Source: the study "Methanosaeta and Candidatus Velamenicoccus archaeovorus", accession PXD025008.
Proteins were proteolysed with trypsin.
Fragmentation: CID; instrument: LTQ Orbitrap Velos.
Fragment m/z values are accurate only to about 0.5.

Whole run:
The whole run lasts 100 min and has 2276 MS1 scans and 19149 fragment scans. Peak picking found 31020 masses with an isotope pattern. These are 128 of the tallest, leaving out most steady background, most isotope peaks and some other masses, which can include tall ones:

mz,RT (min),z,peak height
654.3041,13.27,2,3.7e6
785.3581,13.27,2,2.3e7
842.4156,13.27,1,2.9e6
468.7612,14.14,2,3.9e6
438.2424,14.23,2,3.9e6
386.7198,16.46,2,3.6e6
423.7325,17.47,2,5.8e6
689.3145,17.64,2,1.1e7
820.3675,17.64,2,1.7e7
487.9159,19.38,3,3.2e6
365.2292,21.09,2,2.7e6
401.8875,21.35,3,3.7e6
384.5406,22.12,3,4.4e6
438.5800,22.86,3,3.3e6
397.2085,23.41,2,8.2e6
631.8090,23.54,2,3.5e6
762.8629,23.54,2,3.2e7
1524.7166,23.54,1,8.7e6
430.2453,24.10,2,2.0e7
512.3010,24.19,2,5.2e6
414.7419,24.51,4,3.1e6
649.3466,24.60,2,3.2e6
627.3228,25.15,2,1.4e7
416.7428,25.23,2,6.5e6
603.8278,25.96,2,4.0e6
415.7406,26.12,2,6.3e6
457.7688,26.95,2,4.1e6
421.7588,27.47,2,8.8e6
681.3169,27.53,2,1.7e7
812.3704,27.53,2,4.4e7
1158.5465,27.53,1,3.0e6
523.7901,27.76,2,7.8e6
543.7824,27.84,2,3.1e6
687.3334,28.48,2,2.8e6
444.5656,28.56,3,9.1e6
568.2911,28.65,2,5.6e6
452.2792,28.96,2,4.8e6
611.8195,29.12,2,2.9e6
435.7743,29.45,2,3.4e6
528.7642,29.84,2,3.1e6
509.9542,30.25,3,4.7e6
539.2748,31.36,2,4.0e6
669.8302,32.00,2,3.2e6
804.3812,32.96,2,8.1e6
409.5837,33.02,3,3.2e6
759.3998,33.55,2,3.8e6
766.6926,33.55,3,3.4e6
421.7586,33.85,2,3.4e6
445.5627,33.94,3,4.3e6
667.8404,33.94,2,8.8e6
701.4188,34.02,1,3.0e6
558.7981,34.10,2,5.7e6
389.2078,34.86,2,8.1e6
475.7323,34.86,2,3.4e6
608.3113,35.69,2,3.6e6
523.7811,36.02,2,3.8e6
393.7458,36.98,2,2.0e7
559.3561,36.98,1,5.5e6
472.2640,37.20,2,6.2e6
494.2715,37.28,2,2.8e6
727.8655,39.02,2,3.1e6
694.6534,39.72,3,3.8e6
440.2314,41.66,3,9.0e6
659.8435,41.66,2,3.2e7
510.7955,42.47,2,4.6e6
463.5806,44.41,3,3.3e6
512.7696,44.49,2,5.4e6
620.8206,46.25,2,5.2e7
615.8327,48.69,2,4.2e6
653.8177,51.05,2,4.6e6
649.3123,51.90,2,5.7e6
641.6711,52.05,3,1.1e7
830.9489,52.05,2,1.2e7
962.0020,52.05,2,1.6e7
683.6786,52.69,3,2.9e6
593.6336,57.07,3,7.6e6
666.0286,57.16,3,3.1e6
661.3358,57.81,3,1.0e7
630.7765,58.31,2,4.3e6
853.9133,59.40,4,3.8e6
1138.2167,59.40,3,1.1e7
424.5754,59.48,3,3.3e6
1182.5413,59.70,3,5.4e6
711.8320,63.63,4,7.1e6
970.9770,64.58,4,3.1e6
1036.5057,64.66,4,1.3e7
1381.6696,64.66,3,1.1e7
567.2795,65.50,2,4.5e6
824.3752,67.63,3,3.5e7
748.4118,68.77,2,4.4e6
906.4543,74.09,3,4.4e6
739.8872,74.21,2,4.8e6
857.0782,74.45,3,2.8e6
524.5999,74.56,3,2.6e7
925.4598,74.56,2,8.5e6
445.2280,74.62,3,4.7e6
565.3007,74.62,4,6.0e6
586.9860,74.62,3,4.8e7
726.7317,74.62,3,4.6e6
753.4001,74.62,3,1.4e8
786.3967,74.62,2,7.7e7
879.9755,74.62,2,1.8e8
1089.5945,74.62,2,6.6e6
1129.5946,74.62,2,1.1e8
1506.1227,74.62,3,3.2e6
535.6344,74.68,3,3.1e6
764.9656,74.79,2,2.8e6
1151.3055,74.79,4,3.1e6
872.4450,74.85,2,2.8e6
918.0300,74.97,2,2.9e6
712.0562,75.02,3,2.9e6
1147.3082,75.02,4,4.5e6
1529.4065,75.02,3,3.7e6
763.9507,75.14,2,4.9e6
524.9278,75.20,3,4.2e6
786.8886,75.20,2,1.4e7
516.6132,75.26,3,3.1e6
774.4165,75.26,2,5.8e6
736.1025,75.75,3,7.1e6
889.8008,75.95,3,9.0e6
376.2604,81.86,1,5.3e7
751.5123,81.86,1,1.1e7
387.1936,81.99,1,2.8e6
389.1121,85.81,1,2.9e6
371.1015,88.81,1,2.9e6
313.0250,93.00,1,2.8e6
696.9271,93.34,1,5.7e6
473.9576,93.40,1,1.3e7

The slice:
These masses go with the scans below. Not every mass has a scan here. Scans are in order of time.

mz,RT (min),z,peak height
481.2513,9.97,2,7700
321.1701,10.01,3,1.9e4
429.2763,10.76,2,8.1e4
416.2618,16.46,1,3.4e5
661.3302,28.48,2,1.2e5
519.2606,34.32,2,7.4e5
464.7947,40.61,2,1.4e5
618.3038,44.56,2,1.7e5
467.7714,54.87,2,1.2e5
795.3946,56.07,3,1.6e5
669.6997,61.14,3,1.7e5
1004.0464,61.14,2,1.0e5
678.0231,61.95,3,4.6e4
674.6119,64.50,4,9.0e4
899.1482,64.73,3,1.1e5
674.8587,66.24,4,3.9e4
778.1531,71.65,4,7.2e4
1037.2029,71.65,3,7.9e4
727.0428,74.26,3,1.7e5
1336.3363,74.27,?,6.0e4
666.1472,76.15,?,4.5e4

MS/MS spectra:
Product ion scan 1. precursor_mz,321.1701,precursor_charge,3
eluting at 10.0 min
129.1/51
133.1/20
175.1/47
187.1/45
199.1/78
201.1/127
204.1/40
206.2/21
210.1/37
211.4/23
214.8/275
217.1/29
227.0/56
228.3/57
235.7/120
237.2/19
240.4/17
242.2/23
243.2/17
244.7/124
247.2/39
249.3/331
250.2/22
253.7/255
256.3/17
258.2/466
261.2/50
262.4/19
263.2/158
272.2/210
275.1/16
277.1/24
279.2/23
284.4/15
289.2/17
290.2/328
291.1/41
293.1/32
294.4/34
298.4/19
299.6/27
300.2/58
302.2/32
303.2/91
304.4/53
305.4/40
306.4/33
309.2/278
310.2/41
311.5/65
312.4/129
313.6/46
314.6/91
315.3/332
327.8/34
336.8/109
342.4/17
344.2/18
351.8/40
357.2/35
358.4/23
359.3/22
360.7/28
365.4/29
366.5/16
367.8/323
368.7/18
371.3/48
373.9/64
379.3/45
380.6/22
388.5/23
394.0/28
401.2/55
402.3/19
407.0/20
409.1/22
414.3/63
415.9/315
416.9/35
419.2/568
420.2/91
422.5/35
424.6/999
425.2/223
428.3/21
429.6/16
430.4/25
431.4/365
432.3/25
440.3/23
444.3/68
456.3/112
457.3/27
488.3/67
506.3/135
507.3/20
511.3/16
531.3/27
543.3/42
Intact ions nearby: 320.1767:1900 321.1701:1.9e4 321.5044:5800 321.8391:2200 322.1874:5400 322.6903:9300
Fragment matches: y1 at 175.1, y2 at 290.2, y3 at 419.2, y4 at 506.3, y4 2+ at 253.7, y5 2+ at 303.2, y7 2+ at 424.6, b2 at 242.2, b3 at 357.2, b4 at 456.3, b5 at 543.3, b6 2+ at 336.8, y4-H2O 2+ at 244.7, b5-H2O 2+ at 263.2, b5 2+ or y2-H2O at 272.2, precursor-H2O 3+ at 315.3, y3 isotope at 420.2, b4 isotope at 457.3, y4 isotope at 507.3
First choice: LKDVSEDR (95%)

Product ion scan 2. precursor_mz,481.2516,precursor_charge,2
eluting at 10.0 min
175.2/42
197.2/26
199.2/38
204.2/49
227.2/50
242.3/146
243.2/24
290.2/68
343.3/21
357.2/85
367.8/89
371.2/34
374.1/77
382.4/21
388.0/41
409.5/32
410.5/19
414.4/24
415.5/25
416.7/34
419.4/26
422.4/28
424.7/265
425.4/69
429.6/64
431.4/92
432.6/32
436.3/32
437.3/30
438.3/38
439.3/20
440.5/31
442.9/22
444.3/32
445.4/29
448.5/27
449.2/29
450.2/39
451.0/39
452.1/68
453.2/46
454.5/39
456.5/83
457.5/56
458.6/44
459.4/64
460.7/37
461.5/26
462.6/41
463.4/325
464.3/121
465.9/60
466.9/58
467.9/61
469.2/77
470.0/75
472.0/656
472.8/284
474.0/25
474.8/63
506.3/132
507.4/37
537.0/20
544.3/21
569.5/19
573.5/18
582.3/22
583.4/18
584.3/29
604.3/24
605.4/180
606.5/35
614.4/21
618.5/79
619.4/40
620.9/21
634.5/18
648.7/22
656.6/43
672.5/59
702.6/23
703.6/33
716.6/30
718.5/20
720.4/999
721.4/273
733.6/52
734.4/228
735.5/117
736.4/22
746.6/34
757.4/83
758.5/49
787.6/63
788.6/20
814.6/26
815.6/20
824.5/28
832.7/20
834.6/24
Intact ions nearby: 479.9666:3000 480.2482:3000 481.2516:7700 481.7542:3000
The same neutral mass as scan 1, at another charge and at about the same time. Shared peaks include scan 1's b2, b3, b4, y1, y2, y4 and y7 2+.
Fragment matches: y1 at 175.2, y2 at 290.2, y4 at 506.3, y5 at 605.4, y6 at 720.4, y7 2+ at 424.7, b2 at 242.3, b3 at 357.2, b4 at 456.5, b6 at 672.5, precursor-H2O 2+ at 472.0, y4 isotope at 507.4, y5 isotope at 606.5, y6 isotope at 721.4
First choice: LKDVSEDR (95%)

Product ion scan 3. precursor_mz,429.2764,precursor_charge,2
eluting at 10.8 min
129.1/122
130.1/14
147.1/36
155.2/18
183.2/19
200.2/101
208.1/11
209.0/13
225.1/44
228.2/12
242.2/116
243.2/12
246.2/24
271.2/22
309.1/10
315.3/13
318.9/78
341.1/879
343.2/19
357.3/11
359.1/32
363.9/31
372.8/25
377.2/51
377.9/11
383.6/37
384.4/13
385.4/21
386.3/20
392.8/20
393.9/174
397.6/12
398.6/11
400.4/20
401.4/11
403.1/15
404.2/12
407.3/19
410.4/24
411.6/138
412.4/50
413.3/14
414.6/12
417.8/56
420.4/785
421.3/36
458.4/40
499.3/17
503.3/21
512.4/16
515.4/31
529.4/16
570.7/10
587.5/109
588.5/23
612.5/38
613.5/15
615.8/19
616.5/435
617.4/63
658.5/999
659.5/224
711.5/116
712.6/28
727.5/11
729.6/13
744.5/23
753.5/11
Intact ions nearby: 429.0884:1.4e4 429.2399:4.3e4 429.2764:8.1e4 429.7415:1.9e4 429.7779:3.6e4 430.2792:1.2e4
Fragment matches: y1 at 147.1, y2 at 246.2, y4 at 458.4, y5 at 587.5, y6 at 658.5, y7 2+ at 393.9, b2 at 200.2, b3 at 271.2, b4 at 400.4, b6 at 612.5, b7 at 711.5, y1-H2O at 129.1, precursor-H2O 2+ at 420.4, y5 isotope at 588.5, b6 isotope at 613.5, y6 isotope at 659.5, b7 isotope at 712.6
First choice: AKAEVLVK (99%)

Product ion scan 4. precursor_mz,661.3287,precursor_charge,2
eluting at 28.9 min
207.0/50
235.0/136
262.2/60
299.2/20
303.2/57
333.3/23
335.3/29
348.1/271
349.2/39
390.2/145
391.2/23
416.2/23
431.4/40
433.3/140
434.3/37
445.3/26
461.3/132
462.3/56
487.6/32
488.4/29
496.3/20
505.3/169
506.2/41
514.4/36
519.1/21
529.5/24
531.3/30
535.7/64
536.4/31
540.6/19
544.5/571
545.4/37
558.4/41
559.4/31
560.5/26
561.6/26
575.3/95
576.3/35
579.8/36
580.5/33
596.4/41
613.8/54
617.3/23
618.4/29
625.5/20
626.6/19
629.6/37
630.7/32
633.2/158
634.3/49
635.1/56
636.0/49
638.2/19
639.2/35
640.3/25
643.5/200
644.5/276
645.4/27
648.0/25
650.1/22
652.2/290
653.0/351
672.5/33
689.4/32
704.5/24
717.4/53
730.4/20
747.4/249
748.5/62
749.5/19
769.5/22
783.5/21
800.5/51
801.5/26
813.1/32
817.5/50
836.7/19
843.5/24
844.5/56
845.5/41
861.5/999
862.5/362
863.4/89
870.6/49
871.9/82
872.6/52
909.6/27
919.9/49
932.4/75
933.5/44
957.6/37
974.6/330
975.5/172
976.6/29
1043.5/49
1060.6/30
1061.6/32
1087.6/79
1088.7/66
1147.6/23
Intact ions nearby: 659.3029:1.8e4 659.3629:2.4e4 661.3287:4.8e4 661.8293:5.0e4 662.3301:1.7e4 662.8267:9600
Fragment matches: y2 at 262.2, y3 at 333.3, y4 at 390.2, y5 at 505.3, y6 at 633.2, y7 at 747.4, y8 at 861.5, y9 at 974.6, y10 at 1087.6, y10 2+ at 544.5, b2 at 235.0, b3 at 348.1, b4 at 461.3, b5 at 575.3, b6 at 689.4, b7 at 817.5, b8 at 932.4, b10 at 1060.6, b11 at 1147.6, y8-H2O at 843.5, b5-NH3 at 558.4, b6-NH3 at 672.5, b7-NH3 at 800.5, b10-NH3 at 1043.5, a2 at 207.0, a4 at 433.3, precursor-H2O 2+ at 652.2, y4 isotope at 391.2, b4 isotope at 462.3, y5 isotope at 506.2, b5 isotope at 576.3, y6 isotope at 634.3, y7 isotope at 748.5, b7-NH3 isotope at 801.5, y8 isotope at 862.5, b8 isotope at 933.5, y9 isotope at 975.5, y10 isotope at 1088.7
First choice: YALINNQN[Deamidated]GASR (99%)

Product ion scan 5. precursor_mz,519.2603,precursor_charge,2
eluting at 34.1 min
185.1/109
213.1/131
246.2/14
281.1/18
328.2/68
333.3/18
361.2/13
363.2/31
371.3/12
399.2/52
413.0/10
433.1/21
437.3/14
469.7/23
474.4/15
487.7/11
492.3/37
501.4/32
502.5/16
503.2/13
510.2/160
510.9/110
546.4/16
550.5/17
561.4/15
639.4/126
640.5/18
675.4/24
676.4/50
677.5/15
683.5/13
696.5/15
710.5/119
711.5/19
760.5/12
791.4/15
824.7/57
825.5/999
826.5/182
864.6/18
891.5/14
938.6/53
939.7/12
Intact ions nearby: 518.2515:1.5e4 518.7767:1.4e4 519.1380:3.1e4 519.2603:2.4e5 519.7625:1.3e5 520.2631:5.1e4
Fragment matches: y3 at 363.2, y4 at 492.3, y5 at 639.4, y6 at 710.5, y7 at 825.5, y8 at 938.6, y8 2+ at 469.7, b2 at 213.1, b3 at 328.2, b4 at 399.2, b6 at 675.4, a2 at 185.1, precursor-H2O 2+ at 510.2, y5 isotope at 640.5, y6 isotope at 711.5, y7 isotope at 826.5, y8 isotope at 939.7
First choice: VLDAFESEK (99%)

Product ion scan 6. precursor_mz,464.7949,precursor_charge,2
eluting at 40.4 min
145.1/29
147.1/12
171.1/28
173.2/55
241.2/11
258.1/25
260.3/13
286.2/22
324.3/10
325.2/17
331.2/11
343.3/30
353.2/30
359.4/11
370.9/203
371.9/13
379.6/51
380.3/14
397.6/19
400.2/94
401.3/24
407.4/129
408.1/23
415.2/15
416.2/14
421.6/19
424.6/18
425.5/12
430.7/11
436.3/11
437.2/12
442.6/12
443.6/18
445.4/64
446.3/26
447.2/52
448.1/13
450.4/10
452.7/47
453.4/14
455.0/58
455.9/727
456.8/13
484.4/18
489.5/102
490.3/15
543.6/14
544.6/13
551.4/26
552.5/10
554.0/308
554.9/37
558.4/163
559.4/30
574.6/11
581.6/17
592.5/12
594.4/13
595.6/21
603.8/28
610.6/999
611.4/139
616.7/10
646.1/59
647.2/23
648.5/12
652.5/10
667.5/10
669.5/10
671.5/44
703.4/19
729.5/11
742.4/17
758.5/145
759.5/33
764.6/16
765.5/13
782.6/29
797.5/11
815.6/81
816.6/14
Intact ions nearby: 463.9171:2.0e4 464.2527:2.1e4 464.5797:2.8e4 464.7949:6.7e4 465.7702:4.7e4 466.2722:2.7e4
Fragment matches: y4 at 445.4, y5 at 558.4, y6 at 671.5, y7 at 758.5, y8 at 815.6, b2 at 171.1, b3 at 258.1, b8 at 782.6, y7-H2O 2+ at 370.9, b4-H2O at 353.2, a4 at 343.3, precursor-H2O 2+ at 455.9, y4 isotope at 446.3, y5 isotope at 559.4, y7 isotope at 759.5, y8 isotope at 816.6
First choice: LGSLINAIK (99%)

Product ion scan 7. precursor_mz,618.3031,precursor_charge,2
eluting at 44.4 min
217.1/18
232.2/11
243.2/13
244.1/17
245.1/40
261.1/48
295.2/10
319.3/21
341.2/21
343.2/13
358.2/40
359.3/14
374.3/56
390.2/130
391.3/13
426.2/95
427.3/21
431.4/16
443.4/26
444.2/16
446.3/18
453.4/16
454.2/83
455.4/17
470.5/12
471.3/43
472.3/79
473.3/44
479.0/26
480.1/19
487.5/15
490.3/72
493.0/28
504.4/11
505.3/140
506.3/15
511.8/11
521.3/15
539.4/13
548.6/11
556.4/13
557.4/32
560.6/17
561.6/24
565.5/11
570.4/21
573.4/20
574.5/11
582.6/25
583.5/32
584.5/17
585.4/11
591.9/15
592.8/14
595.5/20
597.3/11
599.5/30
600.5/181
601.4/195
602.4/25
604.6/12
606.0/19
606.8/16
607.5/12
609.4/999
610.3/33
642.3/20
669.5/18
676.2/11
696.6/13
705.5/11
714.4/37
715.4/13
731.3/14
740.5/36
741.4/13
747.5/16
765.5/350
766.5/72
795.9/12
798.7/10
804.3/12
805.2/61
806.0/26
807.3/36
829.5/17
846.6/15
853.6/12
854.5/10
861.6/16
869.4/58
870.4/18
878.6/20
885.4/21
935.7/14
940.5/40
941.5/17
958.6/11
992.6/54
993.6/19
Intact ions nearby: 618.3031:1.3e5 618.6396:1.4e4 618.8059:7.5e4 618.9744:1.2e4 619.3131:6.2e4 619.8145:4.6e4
Fragment matches: y3 at 319.3, y4 at 390.2, y5 at 505.3, y7 at 765.5, y10 at 992.6, b4 at 358.2, b5 at 471.3, b4-NH3 at 341.2, b5-NH3 at 454.2, b7-NH3 at 714.4, a5 at 443.4, y6-H2O or b6-H2O at 600.5, b6-NH3 or y6-NH3 at 601.4, precursor-H2O 2+ at 609.4, b4 isotope at 359.3, y4 isotope at 391.3, b5-NH3 isotope at 455.4, y5 isotope at 506.3, b7-NH3 isotope at 715.4, y7 isotope at 766.5, y10 isotope at 993.6
First choice: QDGGIFLDASGR (99%)

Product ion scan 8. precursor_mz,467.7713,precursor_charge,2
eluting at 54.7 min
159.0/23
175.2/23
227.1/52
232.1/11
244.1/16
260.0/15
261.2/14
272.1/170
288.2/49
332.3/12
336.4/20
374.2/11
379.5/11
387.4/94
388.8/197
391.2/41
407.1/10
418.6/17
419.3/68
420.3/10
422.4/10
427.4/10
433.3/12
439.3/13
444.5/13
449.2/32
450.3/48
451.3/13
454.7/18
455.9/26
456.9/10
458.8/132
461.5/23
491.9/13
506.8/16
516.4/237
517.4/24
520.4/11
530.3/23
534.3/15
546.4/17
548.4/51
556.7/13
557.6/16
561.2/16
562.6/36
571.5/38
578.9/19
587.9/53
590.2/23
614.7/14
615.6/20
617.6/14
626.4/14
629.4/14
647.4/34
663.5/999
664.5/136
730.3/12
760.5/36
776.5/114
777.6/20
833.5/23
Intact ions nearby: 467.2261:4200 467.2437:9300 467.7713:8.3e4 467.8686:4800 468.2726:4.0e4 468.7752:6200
Fragment matches: y1 at 175.2, y2 at 288.2, y3 at 387.4, y4 at 516.4, y5 at 663.5, y6 at 776.5, y6 2+ at 388.8, y7 at 833.5, b2 at 159.0, b3 at 272.1, b4 at 419.3, b5 at 548.4, b6 at 647.4, b7 at 760.5, b5-H2O at 530.3, a4 at 391.2, precursor-H2O 2+ at 458.8, b4 isotope at 420.3, y4 isotope at 517.4, y5 isotope at 664.5, y6 isotope at 777.6
First choice: TGIFEVLR (99%)

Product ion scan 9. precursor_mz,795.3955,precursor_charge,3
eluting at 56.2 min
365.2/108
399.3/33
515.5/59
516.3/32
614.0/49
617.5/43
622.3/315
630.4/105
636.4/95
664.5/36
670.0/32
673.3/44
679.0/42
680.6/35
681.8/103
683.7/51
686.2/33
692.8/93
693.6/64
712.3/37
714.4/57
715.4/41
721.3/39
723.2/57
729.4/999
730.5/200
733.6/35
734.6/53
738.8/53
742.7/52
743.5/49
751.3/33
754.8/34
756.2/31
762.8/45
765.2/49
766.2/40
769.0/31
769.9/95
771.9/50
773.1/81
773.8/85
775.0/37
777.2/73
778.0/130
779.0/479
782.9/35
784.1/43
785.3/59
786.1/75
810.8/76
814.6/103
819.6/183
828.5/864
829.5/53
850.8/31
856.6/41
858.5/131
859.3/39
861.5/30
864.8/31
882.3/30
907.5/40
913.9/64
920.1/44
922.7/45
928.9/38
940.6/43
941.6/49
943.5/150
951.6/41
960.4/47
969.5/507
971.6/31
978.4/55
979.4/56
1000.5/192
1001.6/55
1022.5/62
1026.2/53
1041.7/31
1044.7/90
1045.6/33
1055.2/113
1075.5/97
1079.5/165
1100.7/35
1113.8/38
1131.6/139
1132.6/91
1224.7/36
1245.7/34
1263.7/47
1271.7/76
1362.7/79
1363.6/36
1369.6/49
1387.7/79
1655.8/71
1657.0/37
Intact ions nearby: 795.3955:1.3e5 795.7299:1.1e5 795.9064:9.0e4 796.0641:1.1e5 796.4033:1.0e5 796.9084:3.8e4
Fragment matches: y6 at 729.4, y6 2+ at 365.2, y8 at 943.5, y9 at 1000.5, y17 2+ at 920.1, y18 2+ at 969.5, y19 2+ at 1026.2, y20 2+ at 1075.5, b9 at 940.6, b10 at 1041.7, b12 at 1271.7, b12 2+ at 636.4, b13 2+ at 692.8, b15 2+ at 779.0, b16 at 1655.8, b18 2+ at 941.6, b20 2+ at 1055.2, y15-H2O 2+ at 778.0, b15-H2O 2+ at 769.9, b16-H2O 2+ at 819.6, y7 or b16 2+ at 828.5, y6 isotope at 730.5, y9 isotope at 1001.6, b16 isotope at 1657.0
First choice: SFVIVEHAGTDDLGDVPENITR (99%)

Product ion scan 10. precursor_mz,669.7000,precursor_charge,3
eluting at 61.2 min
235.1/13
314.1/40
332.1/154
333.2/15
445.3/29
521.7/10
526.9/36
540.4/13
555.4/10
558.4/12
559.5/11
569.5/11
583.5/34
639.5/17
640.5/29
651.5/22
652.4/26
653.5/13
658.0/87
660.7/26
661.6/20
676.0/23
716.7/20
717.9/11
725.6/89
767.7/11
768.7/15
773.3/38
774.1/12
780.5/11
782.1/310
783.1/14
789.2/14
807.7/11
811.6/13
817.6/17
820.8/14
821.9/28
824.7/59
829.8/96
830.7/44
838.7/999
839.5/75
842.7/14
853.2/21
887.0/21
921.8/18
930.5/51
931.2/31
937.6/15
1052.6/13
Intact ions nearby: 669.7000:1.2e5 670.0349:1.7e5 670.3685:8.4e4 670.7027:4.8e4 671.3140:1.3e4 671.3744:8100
Fragment matches: y3 at 332.1, y4 at 445.3, b10 2+ at 526.9, b11 2+ at 583.5, b12 2+ at 640.5, b14 2+ at 725.6, b15 2+ at 782.1, b16 2+ at 838.7, b17 2+ at 887.0, b18 2+ at 930.5, y3-H2O at 314.1, b16-H2O 2+ or b16-NH3 2+ at 829.8
First choice: ITNRPGQDGIINAVLLPSE (99%)

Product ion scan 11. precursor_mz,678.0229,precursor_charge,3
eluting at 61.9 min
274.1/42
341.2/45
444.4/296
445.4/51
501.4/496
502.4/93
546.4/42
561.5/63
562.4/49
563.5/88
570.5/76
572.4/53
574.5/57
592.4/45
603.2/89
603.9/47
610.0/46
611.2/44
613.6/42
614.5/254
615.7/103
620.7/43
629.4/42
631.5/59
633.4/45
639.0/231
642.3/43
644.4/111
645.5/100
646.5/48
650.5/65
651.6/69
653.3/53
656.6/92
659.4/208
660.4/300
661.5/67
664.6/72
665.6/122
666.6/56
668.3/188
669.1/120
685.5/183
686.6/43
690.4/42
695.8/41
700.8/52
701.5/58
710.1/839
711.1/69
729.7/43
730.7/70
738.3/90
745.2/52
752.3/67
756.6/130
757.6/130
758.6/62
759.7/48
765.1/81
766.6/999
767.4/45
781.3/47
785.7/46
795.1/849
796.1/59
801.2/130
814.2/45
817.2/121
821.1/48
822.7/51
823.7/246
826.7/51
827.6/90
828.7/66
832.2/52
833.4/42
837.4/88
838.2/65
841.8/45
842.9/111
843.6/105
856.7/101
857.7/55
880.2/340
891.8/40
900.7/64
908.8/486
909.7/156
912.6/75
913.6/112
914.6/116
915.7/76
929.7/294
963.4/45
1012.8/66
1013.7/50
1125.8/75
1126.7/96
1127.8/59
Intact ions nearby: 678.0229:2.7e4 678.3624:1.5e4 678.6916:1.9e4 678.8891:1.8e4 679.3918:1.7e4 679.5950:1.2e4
Fragment matches: y4 at 444.4, y5 at 501.4, y6 at 614.5, y7 at 685.5, y8 at 756.6, y9 at 827.6, y16 2+ at 837.4, b6 at 574.5, b9 at 963.4, b11 2+ at 603.2, b12 2+ at 639.0, b14 2+ at 710.1, b15 2+ at 766.6, b16 2+ at 795.1, b17 2+ at 823.7, b18 2+ at 880.2, b19 2+ at 929.7, b4-H2O at 341.2, y13 2+ or b13-H2O 2+ at 665.6, y4 isotope at 445.4, y5 isotope at 502.4, y7 isotope at 686.6
First choice: MAGVSKEEMLEAAAIGGLVR (99%)

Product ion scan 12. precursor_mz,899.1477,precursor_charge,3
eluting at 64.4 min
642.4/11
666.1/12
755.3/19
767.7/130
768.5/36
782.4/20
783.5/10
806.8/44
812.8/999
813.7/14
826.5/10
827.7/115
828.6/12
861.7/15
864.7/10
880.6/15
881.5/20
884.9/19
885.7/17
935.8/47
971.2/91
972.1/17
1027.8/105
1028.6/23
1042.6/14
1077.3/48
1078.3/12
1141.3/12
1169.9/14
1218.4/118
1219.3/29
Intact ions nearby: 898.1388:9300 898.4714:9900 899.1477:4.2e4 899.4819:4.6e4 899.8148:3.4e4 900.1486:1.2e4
Fragment matches: y15 2+ at 827.7, y17 2+ at 935.8, y18 2+ at 971.2, y19 2+ at 1027.8, y20 2+ at 1077.3, y23 2+ at 1218.4, y23 3+ at 812.8, b15-H2O 2+ at 767.7
First choice: LFPGQVIATDPGIENGEDVLIVDRK (90%)

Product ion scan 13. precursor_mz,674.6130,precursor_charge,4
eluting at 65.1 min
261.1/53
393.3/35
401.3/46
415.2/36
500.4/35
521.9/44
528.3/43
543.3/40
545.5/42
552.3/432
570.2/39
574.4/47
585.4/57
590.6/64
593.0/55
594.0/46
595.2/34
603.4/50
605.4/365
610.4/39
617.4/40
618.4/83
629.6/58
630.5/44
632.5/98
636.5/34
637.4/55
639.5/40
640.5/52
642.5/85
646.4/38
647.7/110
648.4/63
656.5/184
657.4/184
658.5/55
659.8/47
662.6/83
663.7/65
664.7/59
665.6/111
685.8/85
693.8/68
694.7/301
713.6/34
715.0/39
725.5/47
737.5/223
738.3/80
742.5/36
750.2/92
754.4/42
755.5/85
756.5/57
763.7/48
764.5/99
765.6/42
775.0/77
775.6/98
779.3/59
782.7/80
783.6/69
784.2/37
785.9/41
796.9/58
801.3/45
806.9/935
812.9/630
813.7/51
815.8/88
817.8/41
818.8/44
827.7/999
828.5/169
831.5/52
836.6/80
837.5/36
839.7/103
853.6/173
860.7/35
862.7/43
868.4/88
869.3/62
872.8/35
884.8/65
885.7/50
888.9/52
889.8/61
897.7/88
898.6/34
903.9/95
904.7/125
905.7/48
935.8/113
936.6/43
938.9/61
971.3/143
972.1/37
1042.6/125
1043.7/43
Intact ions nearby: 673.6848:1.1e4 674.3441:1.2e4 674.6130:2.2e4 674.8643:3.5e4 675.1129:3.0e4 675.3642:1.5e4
Same neutral mass as scan 12, at another charge. The peaks in common include scan 12's y15 2+, y17 2+, y18 2+ and y23 3+.
Fragment matches: y15 2+ at 827.7, y15 3+ at 552.3, y17 2+ at 935.8, y18 2+ at 971.3, y18 3+ at 647.7, y23 3+ at 812.9, b2 at 261.1, b4 at 415.2, b5 at 543.3, b6 at 642.5, b7 at 755.5, b10 at 1042.6, b7-H2O at 737.5, b10 isotope at 1043.7
First choice: LFPGQVIATDPGIENGEDVLIVDRK (99%)

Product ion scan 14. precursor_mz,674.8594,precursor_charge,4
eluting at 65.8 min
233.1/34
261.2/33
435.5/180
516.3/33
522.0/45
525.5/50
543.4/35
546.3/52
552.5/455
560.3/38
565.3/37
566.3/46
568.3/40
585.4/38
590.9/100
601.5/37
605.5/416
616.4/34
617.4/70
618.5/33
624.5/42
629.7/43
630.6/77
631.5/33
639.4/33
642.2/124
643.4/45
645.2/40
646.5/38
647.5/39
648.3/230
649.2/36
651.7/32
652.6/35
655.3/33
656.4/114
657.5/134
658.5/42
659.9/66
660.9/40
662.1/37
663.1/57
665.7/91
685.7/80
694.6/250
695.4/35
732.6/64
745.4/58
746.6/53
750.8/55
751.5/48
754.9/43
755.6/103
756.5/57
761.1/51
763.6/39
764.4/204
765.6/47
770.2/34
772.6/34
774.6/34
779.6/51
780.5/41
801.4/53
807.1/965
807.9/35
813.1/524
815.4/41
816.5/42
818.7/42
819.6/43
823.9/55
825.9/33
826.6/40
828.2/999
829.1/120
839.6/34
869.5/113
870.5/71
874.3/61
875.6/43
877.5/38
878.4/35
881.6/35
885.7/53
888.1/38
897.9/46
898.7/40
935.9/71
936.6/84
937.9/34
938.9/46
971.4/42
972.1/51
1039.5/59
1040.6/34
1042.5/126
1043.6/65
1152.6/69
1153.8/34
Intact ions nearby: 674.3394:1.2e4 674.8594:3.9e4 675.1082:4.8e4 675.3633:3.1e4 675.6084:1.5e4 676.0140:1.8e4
Compared with scan 13, this peptide measures about 0.99 Da heavier. Shared peaks include scan 13's b2, b5, b7, b10, y15 2+, y15 3+ and y23 3+.
Fragment matches: y12 2+ at 694.6, y15 2+ at 828.2, y15 3+ at 552.5, y16 3+ at 590.9, y18 3+ at 648.3, y23 3+ at 813.1, b2 at 261.2, b5 at 543.4, b7 at 755.6, b8 at 826.6, b10 at 1042.5, b6 or y18-H2O 3+ at 642.2, b7 isotope at 756.5, b10 isotope at 1043.6
First choice: LFPGQVIATDPGIEN[Deamidated]GEDVLIVDRK (85%); alternatively other (15%)

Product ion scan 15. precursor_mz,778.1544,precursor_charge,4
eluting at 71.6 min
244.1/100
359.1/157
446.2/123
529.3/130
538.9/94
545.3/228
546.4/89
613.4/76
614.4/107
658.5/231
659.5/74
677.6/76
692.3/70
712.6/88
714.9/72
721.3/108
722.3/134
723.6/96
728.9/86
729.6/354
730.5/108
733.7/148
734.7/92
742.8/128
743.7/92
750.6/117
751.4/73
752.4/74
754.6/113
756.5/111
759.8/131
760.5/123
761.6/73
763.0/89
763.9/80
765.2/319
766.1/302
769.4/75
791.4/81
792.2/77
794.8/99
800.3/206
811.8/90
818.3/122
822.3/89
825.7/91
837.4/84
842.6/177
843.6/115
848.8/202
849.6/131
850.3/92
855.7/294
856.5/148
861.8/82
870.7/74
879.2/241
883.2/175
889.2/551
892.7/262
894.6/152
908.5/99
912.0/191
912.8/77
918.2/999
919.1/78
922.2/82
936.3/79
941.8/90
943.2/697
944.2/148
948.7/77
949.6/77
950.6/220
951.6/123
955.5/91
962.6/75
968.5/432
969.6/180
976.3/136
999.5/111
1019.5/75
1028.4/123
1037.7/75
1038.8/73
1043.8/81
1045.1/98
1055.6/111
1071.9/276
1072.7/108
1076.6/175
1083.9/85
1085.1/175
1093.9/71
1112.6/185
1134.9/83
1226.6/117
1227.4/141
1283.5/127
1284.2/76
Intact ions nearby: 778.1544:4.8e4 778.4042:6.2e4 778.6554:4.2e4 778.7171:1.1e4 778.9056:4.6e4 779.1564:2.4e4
Fragment matches: y2 at 244.1, y3 at 359.1, y4 at 446.2, y5 at 545.3, y6 at 658.5, y7 at 729.6, y8 at 842.6, y9 at 941.8, y14 2+ at 765.2, y16 2+ at 879.2, y17 2+ at 943.2, y18 2+ at 999.5, y19 2+ at 1028.4, y20 2+ at 1071.9, b5 at 529.3, b7 at 754.6, b9 at 968.5, b10 at 1055.6, b11 at 1112.6, b15 2+ at 791.4, b20 2+ at 1085.1, b21 2+ at 1134.9, b23 2+ at 1226.6, b24 2+ at 1283.5, b8-H2O at 837.4, b9-H2O at 950.6, b10-H2O at 1037.7, y5 isotope at 546.4, y6 isotope at 659.5, y7 isotope at 730.5, y8 isotope at 843.6, b9-H2O isotope at 951.6, b9 isotope at 969.6
First choice: AITENPQTISGIQDLSQDQEVIAIVSDPK (99%)

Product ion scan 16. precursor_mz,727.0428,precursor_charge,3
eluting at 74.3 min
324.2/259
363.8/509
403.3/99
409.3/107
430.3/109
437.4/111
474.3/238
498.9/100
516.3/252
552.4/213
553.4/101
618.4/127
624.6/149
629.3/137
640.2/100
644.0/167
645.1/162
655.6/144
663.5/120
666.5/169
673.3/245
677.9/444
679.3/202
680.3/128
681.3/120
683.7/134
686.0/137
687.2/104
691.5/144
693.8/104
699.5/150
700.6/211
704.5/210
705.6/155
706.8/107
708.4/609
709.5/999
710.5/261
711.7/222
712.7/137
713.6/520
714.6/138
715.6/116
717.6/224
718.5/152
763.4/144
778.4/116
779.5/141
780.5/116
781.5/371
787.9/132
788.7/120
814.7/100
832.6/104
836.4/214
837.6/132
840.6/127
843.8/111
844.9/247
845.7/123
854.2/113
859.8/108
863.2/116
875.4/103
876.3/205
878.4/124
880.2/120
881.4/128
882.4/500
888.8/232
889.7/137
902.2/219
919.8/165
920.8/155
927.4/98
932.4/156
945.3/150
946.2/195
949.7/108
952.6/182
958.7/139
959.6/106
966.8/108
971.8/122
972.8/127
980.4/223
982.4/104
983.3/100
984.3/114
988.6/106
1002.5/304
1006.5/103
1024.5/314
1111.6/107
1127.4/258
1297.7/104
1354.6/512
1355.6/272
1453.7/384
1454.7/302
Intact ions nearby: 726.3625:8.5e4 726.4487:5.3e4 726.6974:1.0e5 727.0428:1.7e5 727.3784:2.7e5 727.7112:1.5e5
Fragment matches: y3 at 403.3, y4 at 516.3, y5 at 629.3, y6 2+ at 363.8, y8 at 882.4, b5 at 474.3, b10 at 1024.5, b11 at 1111.6, b14 at 1354.6, b14 2+ at 677.9, b15 at 1453.7, b17 2+ at 832.6, y6-H2O at 708.4, y6-NH3 at 709.5, b8-H2O at 763.4, y14 2+ or b8 at 781.5, y6-NH3 isotope at 710.5, b14 isotope at 1355.6, b15 isotope at 1454.7
First choice: VGVAFGSYGWSGEGVPILIDR (99%)

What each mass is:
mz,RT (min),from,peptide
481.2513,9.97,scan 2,LKDVSEDR
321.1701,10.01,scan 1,LKDVSEDR
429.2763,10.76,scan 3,AKAEVLVK
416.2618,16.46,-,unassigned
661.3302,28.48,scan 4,YALINNQN[Deamidated]GASR
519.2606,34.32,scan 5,VLDAFESEK
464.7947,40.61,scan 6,LGSLINAIK
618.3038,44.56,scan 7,QDGGIFLDASGR
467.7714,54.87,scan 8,TGIFEVLR
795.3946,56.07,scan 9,SFVIVEHAGTDDLGDVPENITR
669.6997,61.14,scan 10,ITNRPGQDGIINAVLLPSE
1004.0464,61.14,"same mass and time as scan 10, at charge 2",ITNRPGQDGIINAVLLPSE
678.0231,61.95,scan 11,MAGVSKEEMLEAAAIGGLVR
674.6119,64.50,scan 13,LFPGQVIATDPGIENGEDVLIVDRK
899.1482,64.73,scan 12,LFPGQVIATDPGIENGEDVLIVDRK
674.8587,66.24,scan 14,LFPGQVIATDPGIEN[Deamidated]GEDVLIVDRK
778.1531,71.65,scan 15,AITENPQTISGIQDLSQDQEVIAIVSDPK
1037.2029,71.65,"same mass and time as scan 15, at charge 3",AITENPQTISGIQDLSQDQEVIAIVSDPK
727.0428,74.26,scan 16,VGVAFGSYGWSGEGVPILIDR
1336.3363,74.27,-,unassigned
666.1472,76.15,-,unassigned